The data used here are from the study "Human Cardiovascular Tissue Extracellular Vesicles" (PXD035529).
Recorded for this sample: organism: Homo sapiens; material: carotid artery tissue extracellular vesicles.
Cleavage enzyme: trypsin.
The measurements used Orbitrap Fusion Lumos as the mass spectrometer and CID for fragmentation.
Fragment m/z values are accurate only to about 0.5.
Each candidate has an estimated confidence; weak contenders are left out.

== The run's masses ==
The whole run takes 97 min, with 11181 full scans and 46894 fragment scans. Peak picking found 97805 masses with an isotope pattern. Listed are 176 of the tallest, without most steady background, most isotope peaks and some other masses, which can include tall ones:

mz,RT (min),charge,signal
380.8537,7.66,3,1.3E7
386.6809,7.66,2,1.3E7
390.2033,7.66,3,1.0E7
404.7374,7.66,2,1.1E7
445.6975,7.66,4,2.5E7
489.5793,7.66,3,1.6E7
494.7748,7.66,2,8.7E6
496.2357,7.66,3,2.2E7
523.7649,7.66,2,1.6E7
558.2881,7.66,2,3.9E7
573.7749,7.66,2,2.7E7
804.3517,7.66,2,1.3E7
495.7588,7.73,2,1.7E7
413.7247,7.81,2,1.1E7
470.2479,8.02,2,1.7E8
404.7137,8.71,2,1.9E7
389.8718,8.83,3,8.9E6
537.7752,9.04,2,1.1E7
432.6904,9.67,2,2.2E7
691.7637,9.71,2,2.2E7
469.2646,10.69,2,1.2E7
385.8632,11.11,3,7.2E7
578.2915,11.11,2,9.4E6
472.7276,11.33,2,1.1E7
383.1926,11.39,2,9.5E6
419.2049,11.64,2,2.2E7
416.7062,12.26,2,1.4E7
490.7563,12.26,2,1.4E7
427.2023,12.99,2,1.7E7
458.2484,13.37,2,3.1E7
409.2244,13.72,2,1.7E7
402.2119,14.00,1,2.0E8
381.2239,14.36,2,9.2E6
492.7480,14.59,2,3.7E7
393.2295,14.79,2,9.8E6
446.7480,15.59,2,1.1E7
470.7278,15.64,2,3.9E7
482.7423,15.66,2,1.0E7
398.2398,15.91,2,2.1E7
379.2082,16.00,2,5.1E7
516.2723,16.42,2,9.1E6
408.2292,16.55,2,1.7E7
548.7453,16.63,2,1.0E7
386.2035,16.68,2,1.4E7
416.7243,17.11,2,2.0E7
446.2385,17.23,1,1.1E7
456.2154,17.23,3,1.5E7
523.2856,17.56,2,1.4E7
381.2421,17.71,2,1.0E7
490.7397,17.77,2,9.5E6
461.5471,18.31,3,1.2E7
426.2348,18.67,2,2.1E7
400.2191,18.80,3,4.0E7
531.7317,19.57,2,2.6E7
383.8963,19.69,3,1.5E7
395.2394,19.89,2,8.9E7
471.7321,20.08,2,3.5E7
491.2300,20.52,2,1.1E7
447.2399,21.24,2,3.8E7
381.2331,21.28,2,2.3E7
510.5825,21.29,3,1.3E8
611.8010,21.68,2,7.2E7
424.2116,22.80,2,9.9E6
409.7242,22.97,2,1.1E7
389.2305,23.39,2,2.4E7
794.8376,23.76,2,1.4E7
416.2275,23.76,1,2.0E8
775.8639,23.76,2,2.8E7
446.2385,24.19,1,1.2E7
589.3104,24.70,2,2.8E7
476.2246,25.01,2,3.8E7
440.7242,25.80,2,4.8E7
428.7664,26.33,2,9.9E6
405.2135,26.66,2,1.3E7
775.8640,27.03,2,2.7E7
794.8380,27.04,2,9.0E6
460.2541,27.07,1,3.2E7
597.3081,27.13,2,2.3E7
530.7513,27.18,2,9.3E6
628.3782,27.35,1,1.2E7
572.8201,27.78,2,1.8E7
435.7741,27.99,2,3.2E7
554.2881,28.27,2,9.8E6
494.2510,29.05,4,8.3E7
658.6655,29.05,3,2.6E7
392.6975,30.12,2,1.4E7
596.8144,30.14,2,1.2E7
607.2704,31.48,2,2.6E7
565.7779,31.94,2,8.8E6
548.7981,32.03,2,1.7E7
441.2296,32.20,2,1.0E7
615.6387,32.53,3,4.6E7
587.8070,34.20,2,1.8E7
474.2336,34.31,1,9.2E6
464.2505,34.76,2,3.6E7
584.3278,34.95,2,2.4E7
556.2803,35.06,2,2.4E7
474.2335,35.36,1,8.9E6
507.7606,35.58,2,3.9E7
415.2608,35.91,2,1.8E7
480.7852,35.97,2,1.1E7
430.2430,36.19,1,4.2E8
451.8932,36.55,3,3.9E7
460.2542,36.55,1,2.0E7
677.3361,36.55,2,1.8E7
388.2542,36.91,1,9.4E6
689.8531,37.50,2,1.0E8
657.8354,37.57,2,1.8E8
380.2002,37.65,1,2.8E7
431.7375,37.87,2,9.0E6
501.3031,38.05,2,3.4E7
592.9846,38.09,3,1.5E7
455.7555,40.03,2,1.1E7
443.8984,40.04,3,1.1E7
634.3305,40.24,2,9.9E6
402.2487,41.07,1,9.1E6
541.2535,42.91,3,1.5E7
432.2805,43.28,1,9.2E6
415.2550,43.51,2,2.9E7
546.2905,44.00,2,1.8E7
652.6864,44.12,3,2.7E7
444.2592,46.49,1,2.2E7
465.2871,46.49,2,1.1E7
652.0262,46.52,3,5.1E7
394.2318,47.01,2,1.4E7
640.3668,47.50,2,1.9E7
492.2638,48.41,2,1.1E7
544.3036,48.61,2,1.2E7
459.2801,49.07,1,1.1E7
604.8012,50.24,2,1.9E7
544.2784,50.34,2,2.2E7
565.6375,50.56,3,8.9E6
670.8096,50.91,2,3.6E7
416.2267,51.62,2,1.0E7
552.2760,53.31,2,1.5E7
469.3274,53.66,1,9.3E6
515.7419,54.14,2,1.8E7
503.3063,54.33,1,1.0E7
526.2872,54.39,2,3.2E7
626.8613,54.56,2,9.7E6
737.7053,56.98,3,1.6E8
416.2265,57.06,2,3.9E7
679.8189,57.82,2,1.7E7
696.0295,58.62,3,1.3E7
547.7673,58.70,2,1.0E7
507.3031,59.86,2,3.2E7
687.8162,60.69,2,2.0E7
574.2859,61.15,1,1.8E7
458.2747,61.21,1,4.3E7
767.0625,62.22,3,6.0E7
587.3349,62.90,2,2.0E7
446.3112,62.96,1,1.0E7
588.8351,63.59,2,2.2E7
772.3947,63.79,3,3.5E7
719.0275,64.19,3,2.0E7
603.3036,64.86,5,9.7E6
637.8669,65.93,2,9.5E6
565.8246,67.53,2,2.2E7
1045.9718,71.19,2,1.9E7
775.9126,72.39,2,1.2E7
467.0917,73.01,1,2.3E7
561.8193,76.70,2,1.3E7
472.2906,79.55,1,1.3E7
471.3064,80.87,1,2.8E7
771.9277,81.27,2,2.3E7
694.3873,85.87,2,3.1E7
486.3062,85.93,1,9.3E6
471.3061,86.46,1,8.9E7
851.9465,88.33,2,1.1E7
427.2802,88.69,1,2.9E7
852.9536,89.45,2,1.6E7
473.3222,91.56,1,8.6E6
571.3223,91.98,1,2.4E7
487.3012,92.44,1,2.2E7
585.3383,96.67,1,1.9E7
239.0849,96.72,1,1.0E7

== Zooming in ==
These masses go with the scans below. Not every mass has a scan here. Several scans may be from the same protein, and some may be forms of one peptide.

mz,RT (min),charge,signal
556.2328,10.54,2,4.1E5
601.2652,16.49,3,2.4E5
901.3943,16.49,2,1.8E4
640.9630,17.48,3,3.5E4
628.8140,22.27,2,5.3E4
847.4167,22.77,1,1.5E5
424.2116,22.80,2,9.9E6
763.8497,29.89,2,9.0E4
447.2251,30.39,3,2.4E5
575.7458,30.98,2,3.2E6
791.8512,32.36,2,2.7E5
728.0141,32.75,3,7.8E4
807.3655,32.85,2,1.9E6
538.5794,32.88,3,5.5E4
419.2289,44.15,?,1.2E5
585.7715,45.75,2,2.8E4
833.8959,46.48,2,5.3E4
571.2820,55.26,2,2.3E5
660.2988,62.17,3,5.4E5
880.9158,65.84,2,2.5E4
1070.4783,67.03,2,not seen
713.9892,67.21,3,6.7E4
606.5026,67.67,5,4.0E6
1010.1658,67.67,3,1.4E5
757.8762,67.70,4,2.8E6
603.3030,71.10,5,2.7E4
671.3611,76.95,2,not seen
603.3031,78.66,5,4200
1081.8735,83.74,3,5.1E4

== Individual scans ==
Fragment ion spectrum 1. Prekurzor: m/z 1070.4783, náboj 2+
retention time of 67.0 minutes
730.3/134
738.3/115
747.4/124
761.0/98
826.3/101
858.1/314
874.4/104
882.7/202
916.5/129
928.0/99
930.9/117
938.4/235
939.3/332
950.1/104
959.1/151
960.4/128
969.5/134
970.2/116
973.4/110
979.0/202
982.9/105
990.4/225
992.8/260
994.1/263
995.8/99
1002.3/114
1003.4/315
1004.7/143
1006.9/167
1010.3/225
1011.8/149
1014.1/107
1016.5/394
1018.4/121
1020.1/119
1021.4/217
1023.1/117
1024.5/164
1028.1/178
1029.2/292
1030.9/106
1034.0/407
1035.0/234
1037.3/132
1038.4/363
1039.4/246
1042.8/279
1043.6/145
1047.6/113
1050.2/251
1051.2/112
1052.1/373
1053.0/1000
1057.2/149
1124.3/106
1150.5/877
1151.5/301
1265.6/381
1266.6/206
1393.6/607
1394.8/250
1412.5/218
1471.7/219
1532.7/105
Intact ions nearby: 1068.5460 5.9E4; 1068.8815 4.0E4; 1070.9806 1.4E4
Best match: DFLNQEGADPDSIEM(+31.99)VATR (possible)
Peak identities:
- y10+, 1150.5
- y13+, 1393.6
- y11+, 1265.6
- y17++, 939.3
- y10+ M+1, 1151.5
- y13+ M+1, 1394.8
- y8+, 938.4
- b9+, 990.4
- y11+ M+1, 1266.6
- b6-NH3+, 730.3
- b6+, 747.4
- y6+, 738.3
- b9-NH3+, 973.4

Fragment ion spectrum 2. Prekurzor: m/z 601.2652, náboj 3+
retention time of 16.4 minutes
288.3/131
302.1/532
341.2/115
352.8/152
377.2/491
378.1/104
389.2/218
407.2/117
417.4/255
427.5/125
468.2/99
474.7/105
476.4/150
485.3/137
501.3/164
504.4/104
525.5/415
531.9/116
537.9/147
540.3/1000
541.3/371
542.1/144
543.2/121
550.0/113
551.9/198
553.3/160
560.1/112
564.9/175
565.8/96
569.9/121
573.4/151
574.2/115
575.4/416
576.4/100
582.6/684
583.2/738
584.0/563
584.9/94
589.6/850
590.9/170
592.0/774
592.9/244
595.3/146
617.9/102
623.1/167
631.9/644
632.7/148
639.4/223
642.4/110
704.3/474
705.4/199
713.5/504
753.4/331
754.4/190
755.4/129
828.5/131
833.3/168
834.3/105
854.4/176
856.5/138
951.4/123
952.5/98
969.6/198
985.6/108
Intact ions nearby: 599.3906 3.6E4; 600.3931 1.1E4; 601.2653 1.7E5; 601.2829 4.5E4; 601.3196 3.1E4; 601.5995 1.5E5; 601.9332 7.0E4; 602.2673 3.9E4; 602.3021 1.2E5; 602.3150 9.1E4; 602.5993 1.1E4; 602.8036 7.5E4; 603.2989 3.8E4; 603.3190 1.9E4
Best match: KM(+31.99)DPAEEDTNVYTEK (probable)
Peak identities:
- y4+, 540.3
- b10++, 582.6
- b11++, 631.9
- b12++, 713.5
- y3+, 377.2
- b6+, 704.3
- b5+, 575.4
- b9++, 525.5
- y4+ M+1, 541.3
- y6+, 753.4
- b7++, 417.4
- y5+, 639.4
- b3-H2O+, 389.2
- b6+ M+1, 705.4
- y8+, 969.6
- y6+ M+1, 754.4
- y7+, 854.4
- b7+, 833.3
- b6++, 352.8
- y8++, 485.3
- b5++, 288.3
- b14++ or y14-H2O++, 828.5
- b3+, 407.2
- y9++, 550.0
- b8++, 474.7
- b7+ M+1, 834.3
- y3+ M+1, 378.1
- b5+ M+1, 576.4

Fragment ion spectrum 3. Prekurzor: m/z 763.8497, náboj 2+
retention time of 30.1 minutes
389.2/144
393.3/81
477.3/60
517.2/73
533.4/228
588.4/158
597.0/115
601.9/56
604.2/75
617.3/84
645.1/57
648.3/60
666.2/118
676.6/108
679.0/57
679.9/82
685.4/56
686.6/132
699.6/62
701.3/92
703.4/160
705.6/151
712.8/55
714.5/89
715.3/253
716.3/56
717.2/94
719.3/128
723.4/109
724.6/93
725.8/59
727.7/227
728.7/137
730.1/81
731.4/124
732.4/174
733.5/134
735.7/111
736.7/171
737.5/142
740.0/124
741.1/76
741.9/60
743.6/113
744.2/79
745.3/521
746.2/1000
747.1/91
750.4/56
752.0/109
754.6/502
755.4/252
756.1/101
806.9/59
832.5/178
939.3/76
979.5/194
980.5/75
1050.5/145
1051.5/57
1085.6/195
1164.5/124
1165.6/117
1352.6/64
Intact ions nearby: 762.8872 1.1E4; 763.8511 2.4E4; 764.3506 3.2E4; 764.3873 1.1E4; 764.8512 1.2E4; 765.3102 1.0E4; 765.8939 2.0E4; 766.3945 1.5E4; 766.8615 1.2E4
Best match: ASGFNAM(+15.99)EDAQTLR (confident)
Peak identities:
- p-H2O++, 754.6
- y8+, 979.5
- y7+, 832.5
- y6+, 703.4
- y5+, 588.4
- y9+, 1050.5
- y3+, 389.2
- y10+, 1164.5
- b9+, 939.3
- y8+ M+1, 980.5
- b13+, 1352.6
- b5+, 477.3
- y9+ M+1, 1051.5
- y6-H2O+, 685.4

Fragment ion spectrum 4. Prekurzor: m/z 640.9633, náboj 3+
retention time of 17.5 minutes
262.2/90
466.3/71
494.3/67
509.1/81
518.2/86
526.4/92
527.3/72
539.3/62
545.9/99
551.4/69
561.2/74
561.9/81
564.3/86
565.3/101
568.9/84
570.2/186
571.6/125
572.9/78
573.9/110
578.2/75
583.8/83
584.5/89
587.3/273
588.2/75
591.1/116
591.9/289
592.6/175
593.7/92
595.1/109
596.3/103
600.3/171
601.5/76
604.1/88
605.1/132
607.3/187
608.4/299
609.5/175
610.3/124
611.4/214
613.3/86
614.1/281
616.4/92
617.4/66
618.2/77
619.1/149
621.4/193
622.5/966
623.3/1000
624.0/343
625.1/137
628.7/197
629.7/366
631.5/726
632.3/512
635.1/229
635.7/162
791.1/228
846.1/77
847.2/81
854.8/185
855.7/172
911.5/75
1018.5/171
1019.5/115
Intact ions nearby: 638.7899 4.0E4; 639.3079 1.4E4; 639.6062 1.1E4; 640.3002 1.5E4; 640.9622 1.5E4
Best match: VLQGM(+31.99)VDDGSDDRPAGTR (possible)
Peak identities:
- y12-H2O++, 622.5
- y12++, 631.5
- b12-H2O++, 624.0
- p-H2O+++, 635.1
- y15++, 791.1
- y16++, 854.8
- y11++, 573.9
- y16-H2O++, 846.1
- y17++, 911.5
- b5+, 561.2

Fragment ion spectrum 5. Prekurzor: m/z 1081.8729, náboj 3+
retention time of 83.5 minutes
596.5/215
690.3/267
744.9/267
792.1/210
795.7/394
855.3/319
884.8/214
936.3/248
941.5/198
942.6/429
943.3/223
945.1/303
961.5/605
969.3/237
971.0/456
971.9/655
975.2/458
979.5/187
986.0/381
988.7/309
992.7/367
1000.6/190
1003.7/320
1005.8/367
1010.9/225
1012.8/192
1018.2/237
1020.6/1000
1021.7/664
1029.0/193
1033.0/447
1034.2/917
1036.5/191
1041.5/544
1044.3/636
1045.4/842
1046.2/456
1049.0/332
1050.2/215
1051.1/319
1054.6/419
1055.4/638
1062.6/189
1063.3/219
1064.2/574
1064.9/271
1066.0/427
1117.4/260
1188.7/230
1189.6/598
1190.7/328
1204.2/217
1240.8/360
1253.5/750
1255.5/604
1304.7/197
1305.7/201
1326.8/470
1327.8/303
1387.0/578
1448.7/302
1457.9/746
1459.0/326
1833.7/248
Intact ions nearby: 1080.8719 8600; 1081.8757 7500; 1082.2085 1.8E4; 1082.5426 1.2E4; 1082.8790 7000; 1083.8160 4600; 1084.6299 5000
Best match: SELSGNFEQVIVGMM(+31.99)TPTVLYDVQELRR (unlikely); alternatively SELSGNFEQVIVGM(+31.99)MTPTVLYDVQELRR (unlikely)
Peak identities (best match):
- y17++, 1020.6
- y25++, 1457.9
- y21++, 1255.5
- y16++, 971.0
- y15++, 942.6
- y13++, 795.7
- y12++, 744.9
- b19-H2O++, 1018.2
- y24+++, 943.3
- y9++, 596.5

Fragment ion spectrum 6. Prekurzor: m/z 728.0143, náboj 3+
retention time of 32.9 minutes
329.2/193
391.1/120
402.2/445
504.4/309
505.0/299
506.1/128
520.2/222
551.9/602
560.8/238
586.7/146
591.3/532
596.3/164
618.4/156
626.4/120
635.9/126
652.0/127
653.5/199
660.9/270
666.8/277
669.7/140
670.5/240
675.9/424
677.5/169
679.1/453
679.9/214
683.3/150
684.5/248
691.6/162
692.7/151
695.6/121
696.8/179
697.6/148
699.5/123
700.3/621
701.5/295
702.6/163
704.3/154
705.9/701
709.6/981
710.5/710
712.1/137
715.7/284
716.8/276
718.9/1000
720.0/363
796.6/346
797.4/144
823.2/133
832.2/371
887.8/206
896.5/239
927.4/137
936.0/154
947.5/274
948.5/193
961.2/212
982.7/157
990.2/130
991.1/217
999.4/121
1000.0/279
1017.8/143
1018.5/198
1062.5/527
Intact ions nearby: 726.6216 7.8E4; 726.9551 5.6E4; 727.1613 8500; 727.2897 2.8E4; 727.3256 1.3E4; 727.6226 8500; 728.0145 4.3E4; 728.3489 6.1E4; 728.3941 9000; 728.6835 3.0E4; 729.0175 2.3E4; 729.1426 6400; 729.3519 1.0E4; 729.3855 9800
Best match: ALQEAHQQTLDDLQAEEDK (confident)
Peak identities:
- y5+, 591.3
- y9+, 1062.5
- b12++, 675.9
- y7+ or b15++, 832.2
- b14++, 796.6
- b9++, 504.4
- y17+++ or b12-H2O++, 666.8
- y8+, 947.5
- b16++, 896.5
- b10++, 560.8
- y4+, 520.2
- b17++, 961.2
- b18++, 1018.5
- y8+ M+1, 948.5
- b11++, 618.4
- y17++, 999.4
- y3+, 391.1

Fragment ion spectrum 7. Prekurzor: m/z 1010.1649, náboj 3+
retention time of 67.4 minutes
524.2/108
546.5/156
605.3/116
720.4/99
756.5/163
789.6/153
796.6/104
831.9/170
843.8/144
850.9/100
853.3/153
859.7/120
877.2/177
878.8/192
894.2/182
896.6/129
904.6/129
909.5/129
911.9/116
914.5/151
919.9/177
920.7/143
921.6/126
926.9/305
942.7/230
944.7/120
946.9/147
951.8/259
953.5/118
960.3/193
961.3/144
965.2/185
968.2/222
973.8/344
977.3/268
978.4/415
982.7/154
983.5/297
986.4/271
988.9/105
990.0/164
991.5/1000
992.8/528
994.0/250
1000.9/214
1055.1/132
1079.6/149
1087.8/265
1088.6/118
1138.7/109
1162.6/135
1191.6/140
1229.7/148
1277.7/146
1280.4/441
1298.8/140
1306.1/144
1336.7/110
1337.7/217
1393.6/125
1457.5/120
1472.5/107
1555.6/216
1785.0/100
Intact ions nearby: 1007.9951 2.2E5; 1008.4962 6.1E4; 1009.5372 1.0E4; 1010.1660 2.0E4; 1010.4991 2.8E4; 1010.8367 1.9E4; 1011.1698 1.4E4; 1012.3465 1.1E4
Best match: VADALTNAVAHVDDM(+31.99)PNALSALSDLHAHK (probable)
Peak identities:
- y9+, 991.5
- y24++, 1280.4
- y18++, 983.5
- y28+++, 977.3
- y20++, 1087.8
- b26++, 1337.7
- b15+, 1555.6
- b18++, 919.9
- b8+, 756.5
- y15+++, 546.5
- y23++, 1229.7
- b13+, 1277.7
- y11+, 1191.6
- b12+, 1162.6
- b21++, 1055.1
- y5+, 605.3
- y25++, 1336.7
- y6+, 720.4

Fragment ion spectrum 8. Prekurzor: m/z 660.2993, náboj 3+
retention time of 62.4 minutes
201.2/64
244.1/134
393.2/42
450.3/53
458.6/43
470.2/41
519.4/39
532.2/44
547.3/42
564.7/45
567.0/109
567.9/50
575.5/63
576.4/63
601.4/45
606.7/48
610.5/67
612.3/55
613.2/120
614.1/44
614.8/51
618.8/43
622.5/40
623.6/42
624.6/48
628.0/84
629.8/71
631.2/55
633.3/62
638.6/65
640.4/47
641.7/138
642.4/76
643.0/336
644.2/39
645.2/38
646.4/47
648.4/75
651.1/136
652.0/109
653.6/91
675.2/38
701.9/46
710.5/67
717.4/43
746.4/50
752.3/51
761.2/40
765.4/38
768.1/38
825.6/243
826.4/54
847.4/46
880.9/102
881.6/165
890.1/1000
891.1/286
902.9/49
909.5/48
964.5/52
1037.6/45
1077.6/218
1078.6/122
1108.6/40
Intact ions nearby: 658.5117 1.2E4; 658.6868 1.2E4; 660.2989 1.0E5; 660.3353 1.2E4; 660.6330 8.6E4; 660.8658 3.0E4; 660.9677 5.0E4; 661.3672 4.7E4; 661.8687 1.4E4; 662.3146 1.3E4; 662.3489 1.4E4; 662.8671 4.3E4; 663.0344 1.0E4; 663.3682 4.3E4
Best match: SLEDDIRSDTSFM(+31.99)FQR (probable)
Peak identities:
- y14++, 890.1
- y13++, 825.6
- y4+, 613.2
- b10++ or y9-H2O++, 567.0
- y14-H2O++, 880.9
- y10++, 653.6
- y11++, 710.5
- b11++, 610.5
- b2+, 201.2
- y3+, 450.3
- b15++, 902.9
- y6+, 847.4
- y4+ M+1, 614.1
- b13++, 765.4
- y12++, 768.1

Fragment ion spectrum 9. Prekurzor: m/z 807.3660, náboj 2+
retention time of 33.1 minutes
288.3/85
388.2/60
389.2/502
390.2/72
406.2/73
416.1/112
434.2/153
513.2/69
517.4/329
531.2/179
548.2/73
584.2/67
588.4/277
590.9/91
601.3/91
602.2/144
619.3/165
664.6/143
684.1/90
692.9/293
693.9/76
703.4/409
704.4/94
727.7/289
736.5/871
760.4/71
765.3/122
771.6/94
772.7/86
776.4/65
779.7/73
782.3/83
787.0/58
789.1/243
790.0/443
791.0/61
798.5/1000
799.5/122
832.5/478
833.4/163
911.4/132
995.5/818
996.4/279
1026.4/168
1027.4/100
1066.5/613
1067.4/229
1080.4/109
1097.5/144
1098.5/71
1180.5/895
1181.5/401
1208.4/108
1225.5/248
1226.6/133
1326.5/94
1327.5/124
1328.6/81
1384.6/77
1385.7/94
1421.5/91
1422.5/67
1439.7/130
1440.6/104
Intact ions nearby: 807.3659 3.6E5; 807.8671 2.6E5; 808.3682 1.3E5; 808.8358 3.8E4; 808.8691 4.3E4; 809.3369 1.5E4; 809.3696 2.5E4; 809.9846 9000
Relative to scan 3, this peptide measures about 87.03 Da heavier. Shared peaks include scan 3's y3+, y5+, y6+ and y7+. Shifted by that mass: that scan's b9+ to 1026.4 (b10+ here), b13+ to 1439.7 (b14+ here), y8+ to 1066.5 (y9+ here).
Best match: AASGFNAM(+31.99)EDAQTLR (probable)
Peak identities:
- p-H2O++, 798.5
- y10+, 1180.5
- y13++, 736.5
- y8+, 995.5
- y9+, 1066.5
- y3+, 389.2
- y7+, 832.5
- y6+, 703.4
- y10+ M+1, 1181.5
- y4+, 517.4
- y12++, 692.9
- y8+ M+1, 996.4
- y5+, 588.4
- b12+, 1225.5
- y9+ M+1, 1067.4
- b6-NH3+, 531.2
- b10+, 1026.4
- b7+, 619.3
- y7+ M+1, 833.4
- b5+, 434.2
- b7-NH3+, 602.2
- b11+, 1097.5
- y11++, 664.6
- b12+ M+1, 1226.6
- b9+, 911.4
- b14+, 1439.7
- y11+, 1327.5
- b8-NH3+, 765.3
- b11-NH3+, 1080.4
- b12-NH3+, 1208.4
- b14+ M+1, 1440.6
- b10+ M+1, 1027.4
- b13+, 1326.5
- y6+ M+1, 704.4
- y10++, 590.9
- b14-H2O+, 1421.5
- b7-H2O+, 601.3
- y2+, 288.3
- b8+, 782.3
- y11+ M+1, 1328.6
- y12+, 1384.6
- a5+, 406.2
- b6+, 548.2
- y3+ M+1, 390.2
- b11+ M+1, 1098.5

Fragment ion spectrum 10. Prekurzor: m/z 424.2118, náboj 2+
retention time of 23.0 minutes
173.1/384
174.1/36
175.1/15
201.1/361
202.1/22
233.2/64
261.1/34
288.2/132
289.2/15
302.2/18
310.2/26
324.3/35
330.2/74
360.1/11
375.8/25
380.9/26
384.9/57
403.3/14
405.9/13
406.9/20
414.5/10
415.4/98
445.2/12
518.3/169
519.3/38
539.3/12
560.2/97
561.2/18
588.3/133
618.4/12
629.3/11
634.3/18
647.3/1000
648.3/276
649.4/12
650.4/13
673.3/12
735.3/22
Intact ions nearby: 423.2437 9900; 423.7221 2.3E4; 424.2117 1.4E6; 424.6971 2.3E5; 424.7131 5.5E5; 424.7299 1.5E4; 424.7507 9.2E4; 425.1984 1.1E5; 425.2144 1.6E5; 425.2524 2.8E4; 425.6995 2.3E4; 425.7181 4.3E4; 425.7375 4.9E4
Best match: SLEDDIR (confident)
Peak identities:
- y5+, 647.3
- a2+, 173.1
- b2+, 201.1
- y5+ M+1, 648.3
- y4+, 518.3
- y2+, 288.2
- p-H2O++, 415.4
- b5+, 560.2
- b3+, 330.2
- y4+ M+1, 519.3
- y5++, 324.3
- y6++, 380.9
- b5+ M+1, 561.2
- y3+, 403.3
- b6+, 673.3
- b4+, 445.2

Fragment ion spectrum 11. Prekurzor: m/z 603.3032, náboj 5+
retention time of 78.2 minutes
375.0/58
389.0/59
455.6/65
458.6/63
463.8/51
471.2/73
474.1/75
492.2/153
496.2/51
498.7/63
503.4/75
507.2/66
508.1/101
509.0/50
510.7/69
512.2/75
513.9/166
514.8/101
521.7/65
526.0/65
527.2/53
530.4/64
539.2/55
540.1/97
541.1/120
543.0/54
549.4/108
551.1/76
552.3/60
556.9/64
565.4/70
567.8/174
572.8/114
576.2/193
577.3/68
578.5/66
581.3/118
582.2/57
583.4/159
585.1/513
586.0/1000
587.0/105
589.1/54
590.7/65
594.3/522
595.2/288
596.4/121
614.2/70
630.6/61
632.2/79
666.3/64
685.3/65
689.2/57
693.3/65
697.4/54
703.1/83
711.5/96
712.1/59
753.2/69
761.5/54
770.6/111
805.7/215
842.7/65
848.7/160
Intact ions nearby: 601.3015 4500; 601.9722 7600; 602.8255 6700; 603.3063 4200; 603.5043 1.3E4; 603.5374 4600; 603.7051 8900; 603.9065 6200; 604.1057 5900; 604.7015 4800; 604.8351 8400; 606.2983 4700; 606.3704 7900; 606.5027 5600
Best match: no confident match

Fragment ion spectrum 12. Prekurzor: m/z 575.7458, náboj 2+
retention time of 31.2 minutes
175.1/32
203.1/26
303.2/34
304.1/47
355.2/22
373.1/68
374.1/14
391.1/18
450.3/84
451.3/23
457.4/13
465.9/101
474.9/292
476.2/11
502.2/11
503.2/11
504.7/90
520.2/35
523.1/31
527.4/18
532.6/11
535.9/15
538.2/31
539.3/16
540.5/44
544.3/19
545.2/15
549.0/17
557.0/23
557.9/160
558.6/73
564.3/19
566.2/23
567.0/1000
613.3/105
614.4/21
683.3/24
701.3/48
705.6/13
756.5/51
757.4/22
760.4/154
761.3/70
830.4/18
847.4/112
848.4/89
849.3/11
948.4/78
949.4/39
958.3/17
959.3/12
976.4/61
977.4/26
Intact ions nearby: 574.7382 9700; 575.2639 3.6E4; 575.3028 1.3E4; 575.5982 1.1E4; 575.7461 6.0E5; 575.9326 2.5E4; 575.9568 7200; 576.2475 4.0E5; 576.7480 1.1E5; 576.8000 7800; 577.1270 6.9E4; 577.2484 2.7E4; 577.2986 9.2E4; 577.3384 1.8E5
Against scan 8, this peptide measures about 828.40 Da lighter. The peaks in common include scan 8's y3+, y4+ and y6+.
Best match: SDTSFM(+31.99)FQR (probable)
Peak identities:
- p-H2O++, 567.0
- y7++, 474.9
- y5+, 760.4
- y6+, 847.4
- y4+, 613.3
- y7-H2O++, 465.9
- b7+, 848.4
- y3+, 450.3
- y5+ M+1, 761.3
- b4-H2O+, 373.1
- b8+, 976.4
- b6+, 701.3
- b3+, 304.1
- b5-H2O+, 520.2
- y2+, 303.2
- b5+, 538.2
- b8+ M+1, 977.4
- b2+, 203.1
- b6-H2O+, 683.3
- y3+ M+1, 451.3
- y4+ M+1, 614.4
- b4+, 391.1
- b4-H2O+ M+1, 374.1
- b7+ M+1, 849.3

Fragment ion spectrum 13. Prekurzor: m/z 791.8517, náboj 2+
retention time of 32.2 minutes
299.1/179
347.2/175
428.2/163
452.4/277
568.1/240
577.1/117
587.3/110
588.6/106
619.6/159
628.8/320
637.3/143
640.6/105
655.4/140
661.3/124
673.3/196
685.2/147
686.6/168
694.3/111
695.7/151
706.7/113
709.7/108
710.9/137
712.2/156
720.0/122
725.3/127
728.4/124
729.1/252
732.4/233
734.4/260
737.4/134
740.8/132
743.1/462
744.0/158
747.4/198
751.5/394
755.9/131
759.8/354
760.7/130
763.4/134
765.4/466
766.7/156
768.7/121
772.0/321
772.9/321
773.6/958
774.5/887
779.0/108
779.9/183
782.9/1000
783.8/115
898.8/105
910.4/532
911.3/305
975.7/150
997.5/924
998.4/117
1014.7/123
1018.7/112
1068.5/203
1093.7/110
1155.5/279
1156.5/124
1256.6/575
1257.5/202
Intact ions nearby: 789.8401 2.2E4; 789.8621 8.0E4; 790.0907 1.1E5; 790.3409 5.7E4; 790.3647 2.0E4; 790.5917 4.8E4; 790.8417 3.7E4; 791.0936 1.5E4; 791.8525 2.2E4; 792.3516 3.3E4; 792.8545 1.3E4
Best match: none found

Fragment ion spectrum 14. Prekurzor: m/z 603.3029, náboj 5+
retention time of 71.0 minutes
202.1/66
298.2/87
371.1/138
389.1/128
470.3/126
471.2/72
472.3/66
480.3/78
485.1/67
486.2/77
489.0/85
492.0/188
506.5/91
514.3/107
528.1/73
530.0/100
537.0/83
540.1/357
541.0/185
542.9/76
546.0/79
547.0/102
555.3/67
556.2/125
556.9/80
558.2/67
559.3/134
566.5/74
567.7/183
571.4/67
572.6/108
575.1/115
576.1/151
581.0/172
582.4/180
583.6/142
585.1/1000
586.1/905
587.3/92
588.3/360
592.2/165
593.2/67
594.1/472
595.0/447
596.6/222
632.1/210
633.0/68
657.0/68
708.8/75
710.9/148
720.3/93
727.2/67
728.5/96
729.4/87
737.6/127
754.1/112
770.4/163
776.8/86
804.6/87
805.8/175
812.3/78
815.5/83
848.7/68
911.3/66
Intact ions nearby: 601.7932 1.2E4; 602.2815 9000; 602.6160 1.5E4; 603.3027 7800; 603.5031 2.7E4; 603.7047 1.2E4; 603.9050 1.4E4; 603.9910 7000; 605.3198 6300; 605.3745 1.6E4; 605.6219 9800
Best match: VADALTNAVAHVDDM(+15.99)PNALSALSDLHAHK (unlikely)
Peak identities:
- y5-NH3+, 588.3
- y10++, 540.1
- y11++, 596.6
- y12++, 632.1
- y4+ or y14+++, 492.0
- b15++, 770.4
- y14++, 737.6
- b5+, 470.3
- y6+ or y20+++, 720.3
- b6+, 571.4

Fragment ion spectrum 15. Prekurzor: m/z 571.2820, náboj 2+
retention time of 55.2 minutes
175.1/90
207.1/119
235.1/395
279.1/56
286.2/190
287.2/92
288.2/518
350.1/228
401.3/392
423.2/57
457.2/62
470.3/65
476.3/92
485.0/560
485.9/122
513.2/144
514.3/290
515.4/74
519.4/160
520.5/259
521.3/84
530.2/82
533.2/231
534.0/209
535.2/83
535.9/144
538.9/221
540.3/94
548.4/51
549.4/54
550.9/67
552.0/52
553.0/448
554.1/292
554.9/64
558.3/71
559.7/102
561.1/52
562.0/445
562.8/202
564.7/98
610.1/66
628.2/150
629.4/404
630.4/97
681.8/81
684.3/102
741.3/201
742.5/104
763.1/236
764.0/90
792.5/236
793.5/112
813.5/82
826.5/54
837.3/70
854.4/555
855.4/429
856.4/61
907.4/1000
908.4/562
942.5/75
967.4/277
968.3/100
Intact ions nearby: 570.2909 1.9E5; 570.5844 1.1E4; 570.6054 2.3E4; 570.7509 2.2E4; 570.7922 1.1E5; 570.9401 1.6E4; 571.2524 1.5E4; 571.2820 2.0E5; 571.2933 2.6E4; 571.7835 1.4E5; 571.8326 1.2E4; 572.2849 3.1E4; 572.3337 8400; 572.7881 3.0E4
Best match: AM(+31.99)DYDLLLR (probable)
Peak identities:
- y7+, 907.4
- y7+ M+1, 908.4
- b7+, 854.4
- y2+, 288.2
- p-H2O++, 562.0
- y5+, 629.4
- b2+, 235.1
- y3+, 401.3
- y4+, 514.3
- b8+, 967.4
- y6+, 792.5
- b3+, 350.1
- b6+, 741.3
- b5+, 628.2
- b4+, 513.2
- y8++, 535.9
- a2+, 207.1
- y6+ M+1, 793.5
- b6+ M+1, 742.5
- b8+ M+1, 968.3
- y5+ M+1, 630.4
- y1+, 175.1
- y4+ M+1, 515.4
- b7-NH3+, 837.3
- b5-H2O+, 610.1

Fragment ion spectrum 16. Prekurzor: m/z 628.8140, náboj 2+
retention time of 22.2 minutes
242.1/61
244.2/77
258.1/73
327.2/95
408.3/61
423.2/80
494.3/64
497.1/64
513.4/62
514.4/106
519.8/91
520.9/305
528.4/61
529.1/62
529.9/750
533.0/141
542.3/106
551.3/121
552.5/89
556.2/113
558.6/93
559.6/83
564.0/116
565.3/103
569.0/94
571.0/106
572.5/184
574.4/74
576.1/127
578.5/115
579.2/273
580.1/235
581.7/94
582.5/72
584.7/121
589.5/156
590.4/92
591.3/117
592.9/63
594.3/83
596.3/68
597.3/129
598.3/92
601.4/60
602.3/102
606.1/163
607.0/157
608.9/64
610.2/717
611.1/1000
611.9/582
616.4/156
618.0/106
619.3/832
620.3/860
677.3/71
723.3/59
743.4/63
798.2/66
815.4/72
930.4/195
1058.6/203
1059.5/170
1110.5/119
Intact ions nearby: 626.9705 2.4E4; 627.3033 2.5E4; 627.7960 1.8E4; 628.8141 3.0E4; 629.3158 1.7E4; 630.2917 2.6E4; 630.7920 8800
Best match: VVQDTYQIM(+31.99)K (probable)
Peak identities:
- p-H2O++, 619.3
- y8++, 529.9
- y8-H2O++, 520.9
- y9++, 579.2
- y8+, 1058.6
- y7+, 930.4
- y8+ M+1, 1059.5
- y4+, 551.3
- b9+, 1110.5
- b3+, 327.2
- y3+, 423.2
- y6+, 815.4
- y6-NH3+, 798.2
- y6++, 408.3

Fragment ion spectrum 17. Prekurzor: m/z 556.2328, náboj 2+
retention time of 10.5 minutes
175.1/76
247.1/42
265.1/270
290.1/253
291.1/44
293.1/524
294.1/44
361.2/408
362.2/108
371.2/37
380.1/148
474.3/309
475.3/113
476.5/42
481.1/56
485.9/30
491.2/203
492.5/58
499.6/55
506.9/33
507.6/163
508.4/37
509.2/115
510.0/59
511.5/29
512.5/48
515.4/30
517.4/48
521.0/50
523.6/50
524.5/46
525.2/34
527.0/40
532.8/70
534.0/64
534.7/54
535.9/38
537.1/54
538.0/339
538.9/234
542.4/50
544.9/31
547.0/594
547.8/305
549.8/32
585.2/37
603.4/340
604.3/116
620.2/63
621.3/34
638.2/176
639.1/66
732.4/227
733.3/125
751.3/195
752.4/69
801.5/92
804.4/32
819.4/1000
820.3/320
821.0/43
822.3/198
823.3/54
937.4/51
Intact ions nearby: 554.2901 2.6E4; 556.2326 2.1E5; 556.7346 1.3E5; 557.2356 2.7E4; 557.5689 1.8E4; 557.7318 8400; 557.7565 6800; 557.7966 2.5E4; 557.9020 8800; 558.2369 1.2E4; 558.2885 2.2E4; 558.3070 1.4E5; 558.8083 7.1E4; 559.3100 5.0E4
Best match: M(+31.99)ESEELADR (probable)
Peak identities:
- y7+, 819.4
- p-H2O++, 547.0
- b2+, 293.1
- y3+, 361.2
- y5+, 603.4
- y7+ M+1, 820.3
- y4+, 474.3
- a2+, 265.1
- y2+, 290.1
- y6+, 732.4
- b4-H2O+, 491.2
- b7+, 822.3
- b6+, 751.3
- b5+, 638.2
- b3+, 380.1
- y6+ M+1, 733.3
- y5+ M+1, 604.3
- b4+, 509.2
- y4+ M+1, 475.3
- y7-H2O+, 801.5
- y1+, 175.1
- b6+ M+1, 752.4
- b5+ M+1, 639.1
- b5-H2O+, 620.2
- b7+ M+1, 823.3
- b8+, 937.4
- y5-H2O+, 585.2
- b5-H2O+ M+1, 621.3
- b7-H2O+, 804.4

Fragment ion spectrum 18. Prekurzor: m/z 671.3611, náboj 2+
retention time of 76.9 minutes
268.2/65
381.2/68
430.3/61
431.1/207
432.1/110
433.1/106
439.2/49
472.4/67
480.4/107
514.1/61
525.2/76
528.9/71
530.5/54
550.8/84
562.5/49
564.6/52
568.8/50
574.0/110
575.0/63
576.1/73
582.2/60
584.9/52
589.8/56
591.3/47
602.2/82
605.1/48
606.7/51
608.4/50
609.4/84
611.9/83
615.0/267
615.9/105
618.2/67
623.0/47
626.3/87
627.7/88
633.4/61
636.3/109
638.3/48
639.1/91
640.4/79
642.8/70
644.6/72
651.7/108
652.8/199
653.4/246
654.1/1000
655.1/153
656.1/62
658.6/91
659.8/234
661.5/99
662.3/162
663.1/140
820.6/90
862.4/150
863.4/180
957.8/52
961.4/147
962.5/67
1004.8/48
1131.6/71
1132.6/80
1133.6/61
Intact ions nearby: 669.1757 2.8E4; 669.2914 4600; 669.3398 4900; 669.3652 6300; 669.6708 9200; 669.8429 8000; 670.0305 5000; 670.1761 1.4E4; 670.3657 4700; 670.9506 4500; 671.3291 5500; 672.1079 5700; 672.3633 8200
Best match: LPGLVFLYM(+31.99)EK (probable)
Peak identities:
- y10++, 615.0
- p-H2O++, 662.3
- y6+, 862.4
- y7+, 961.4
- b5+, 480.4
- b6-H2O+, 609.4
- y4+, 602.2
- y9+, 1131.6
- b4+, 381.2
- y7+ M+1, 962.5
- b3+, 268.2
- y3+, 439.2

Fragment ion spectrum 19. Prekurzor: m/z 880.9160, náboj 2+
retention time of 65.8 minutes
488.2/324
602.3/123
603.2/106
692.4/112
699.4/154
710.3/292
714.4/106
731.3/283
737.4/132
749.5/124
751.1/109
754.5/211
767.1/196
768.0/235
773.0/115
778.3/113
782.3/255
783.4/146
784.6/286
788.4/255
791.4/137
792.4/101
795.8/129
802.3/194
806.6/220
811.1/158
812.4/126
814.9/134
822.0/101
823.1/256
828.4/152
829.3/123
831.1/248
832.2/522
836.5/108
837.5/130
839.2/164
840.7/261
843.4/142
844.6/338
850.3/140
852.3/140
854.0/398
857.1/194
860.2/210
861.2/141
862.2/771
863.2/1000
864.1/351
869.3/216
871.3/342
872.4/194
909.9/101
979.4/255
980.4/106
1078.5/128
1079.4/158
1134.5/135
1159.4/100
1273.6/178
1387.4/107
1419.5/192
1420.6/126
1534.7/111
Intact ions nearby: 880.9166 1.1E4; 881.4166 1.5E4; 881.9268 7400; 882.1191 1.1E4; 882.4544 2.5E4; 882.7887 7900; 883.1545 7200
Best match: LLDPEDVFTENPDEK (confident)
Peak identities:
- y7+, 832.2
- y4+, 488.2
- y12++, 710.3
- y6+, 731.3
- y8+, 979.4
- b7+, 782.3
- y13++, 768.0
- y12+, 1419.5
- b11+, 1273.6
- b7+ M+1, 783.4
- y9+, 1078.5
- y12+ M+1, 1420.6
- y5+, 602.3
- y13+, 1534.7
- y8+ M+1, 980.4
- b10+, 1159.4

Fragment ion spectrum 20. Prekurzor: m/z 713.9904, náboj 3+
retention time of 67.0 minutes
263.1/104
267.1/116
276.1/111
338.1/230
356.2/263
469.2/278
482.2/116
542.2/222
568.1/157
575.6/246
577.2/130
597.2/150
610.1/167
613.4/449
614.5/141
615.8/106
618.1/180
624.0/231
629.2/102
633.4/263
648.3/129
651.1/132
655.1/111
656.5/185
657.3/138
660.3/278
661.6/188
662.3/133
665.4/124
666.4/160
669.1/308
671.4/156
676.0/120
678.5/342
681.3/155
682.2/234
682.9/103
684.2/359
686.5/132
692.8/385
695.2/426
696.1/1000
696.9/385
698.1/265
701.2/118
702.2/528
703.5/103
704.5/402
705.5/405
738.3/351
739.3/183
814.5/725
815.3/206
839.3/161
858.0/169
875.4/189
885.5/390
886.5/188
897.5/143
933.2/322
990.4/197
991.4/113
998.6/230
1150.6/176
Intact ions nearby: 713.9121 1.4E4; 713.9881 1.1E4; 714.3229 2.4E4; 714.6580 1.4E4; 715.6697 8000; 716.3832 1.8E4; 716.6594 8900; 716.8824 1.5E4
Best match: DFLNQEGADPDSIEM(+31.99)VATR (unlikely)
Peak identities:
- b13++, 702.2
- b13-H2O++, 692.8
- y6+, 738.3
- b17++, 933.2
- y12++, 669.1
- y11++, 633.4
- b9+, 990.4
- b8+, 875.4
- y6+ M+1, 739.3
- y10+, 1150.6
- b16++, 897.5
- b9+ M+1, 991.4
- y2+, 276.1
- b2+, 263.1

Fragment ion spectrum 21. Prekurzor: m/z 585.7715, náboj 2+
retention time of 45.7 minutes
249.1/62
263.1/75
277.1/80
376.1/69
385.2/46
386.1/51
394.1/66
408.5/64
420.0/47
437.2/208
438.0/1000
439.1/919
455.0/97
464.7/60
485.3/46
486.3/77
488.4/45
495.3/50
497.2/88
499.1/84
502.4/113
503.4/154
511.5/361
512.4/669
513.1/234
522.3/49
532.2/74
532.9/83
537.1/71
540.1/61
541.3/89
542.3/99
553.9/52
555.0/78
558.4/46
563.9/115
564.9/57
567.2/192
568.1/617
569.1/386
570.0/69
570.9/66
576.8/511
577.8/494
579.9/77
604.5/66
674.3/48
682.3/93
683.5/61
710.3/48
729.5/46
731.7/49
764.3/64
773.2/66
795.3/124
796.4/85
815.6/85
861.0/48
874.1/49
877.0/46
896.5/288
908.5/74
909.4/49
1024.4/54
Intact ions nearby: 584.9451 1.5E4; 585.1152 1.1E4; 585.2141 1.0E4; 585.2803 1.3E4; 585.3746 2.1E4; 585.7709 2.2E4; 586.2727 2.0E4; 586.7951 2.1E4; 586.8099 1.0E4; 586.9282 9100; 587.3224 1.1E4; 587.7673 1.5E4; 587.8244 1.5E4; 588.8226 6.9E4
Best match: FDILDQEM(+31.99)K (probable)
Peak identities:
- y8++, 512.4
- p-H2O++, 576.8
- y4+, 567.2
- y8-H2O++, 503.4
- y6+, 795.3
- y7++, 455.0
- y5+, 682.3
- b2+, 263.1
- y7+, 908.5
- b3+, 376.1
- b5+, 604.5
- b8+, 1024.4
- y7+ M+1, 909.4

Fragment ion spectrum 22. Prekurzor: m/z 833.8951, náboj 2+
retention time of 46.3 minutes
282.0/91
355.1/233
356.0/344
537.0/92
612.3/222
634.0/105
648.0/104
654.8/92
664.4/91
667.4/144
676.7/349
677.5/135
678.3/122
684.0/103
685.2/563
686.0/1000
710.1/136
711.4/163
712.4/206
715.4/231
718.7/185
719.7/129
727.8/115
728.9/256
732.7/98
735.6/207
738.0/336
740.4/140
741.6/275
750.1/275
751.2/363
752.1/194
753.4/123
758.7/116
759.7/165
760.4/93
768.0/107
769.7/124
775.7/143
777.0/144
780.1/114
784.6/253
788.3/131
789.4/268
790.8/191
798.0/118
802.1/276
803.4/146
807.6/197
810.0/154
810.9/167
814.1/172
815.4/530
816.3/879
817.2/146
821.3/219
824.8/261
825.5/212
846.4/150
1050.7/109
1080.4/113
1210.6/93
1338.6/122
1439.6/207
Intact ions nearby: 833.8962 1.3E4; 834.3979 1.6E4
Best match: NLTEEM(+31.99)AGLDETIAK (probable)
Peak identities:
- b6+, 750.1
- y7+, 789.4
- p-H2O++, 824.8
- b7+, 821.3
- y13+, 1439.6
- y8+, 846.4
- y14++, 777.0
- y12+, 1338.6
- y10+, 1080.4

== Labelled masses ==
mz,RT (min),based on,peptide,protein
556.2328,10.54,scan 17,M(+31.99)ESEELADR,ENTPD1
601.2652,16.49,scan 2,KM(+31.99)DPAEEDTNVYTEK,SDC2
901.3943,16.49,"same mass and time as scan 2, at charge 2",KM(+31.99)DPAEEDTNVYTEK,SDC2
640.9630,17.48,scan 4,VLQGM(+31.99)VDDGSDDRPAGTR (only a guess),"PDLIM3, if the peptide is right"
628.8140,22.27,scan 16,VVQDTYQIM(+31.99)K,HGS
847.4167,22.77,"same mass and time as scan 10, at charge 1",SLEDDIR,ANXA4
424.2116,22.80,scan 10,SLEDDIR,ANXA4
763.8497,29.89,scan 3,ASGFNAM(+15.99)EDAQTLR,ANXA4
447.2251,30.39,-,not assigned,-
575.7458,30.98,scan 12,SDTSFM(+31.99)FQR,ANXA4
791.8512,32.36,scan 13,not assigned,-
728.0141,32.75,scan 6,ALQEAHQQTLDDLQAEEDK,MYH2 (or a close relative)
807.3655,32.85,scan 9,AASGFNAM(+31.99)EDAQTLR,ANXA4
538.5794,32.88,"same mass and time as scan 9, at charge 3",AASGFNAM(+31.99)EDAQTLR,ANXA4
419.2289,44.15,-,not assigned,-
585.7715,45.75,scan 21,FDILDQEM(+31.99)K,SPTB
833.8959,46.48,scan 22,NLTEEM(+31.99)AGLDETIAK,MYH2 (or a close relative)
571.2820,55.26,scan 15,AM(+31.99)DYDLLLR,LAMB2
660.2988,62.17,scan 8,SLEDDIRSDTSFM(+31.99)FQR,ANXA4
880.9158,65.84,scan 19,LLDPEDVFTENPDEK,SPTB
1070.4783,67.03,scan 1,DFLNQEGADPDSIEM(+31.99)VATR (only a guess),"LAMB2, if the peptide is right"
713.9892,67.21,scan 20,DFLNQEGADPDSIEM(+31.99)VATR (only a guess),"LAMB2, if the peptide is right"
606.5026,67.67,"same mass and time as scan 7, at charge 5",VADALTNAVAHVDDM(+31.99)PNALSALSDLHAHK,HBA1 (or a close relative)
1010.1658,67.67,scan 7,VADALTNAVAHVDDM(+31.99)PNALSALSDLHAHK,HBA1 (or a close relative)
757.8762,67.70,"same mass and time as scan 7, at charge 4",VADALTNAVAHVDDM(+31.99)PNALSALSDLHAHK,HBA1 (or a close relative)
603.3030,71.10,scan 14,VADALTNAVAHVDDM(+15.99)PNALSALSDLHAHK (only a guess),"HBA1 (or a close relative), if the peptide is right"
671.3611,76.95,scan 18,LPGLVFLYM(+31.99)EK,PRELP
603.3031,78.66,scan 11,not assigned,-
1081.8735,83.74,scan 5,SELSGNFEQVIVGMM(+31.99)TPTVLYDVQELRR (only a guess),"ANXA4, if the peptide is right"

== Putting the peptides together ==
- Scans 3, 8, 9, 10 and 12: 5 peptides of Annexin A4 (ANXA4, P09525). These scans cover residues 10-24 and 135-150 of its 319 residues. Scan 5 may belong here too.
- Scans 6 and 22: 2 peptides of Myosin-2 (MYH2, Q9UKX2). These scans cover residues 983-997 and 1004-1022 of its 1941 residues. Each could also come from a close relative.
- Scans 19 and 21: 2 peptides of Spectrin beta chain, erythrocytic (SPTB, P11277). These scans cover residues 250-264 and 890-898 of its 2137 residues.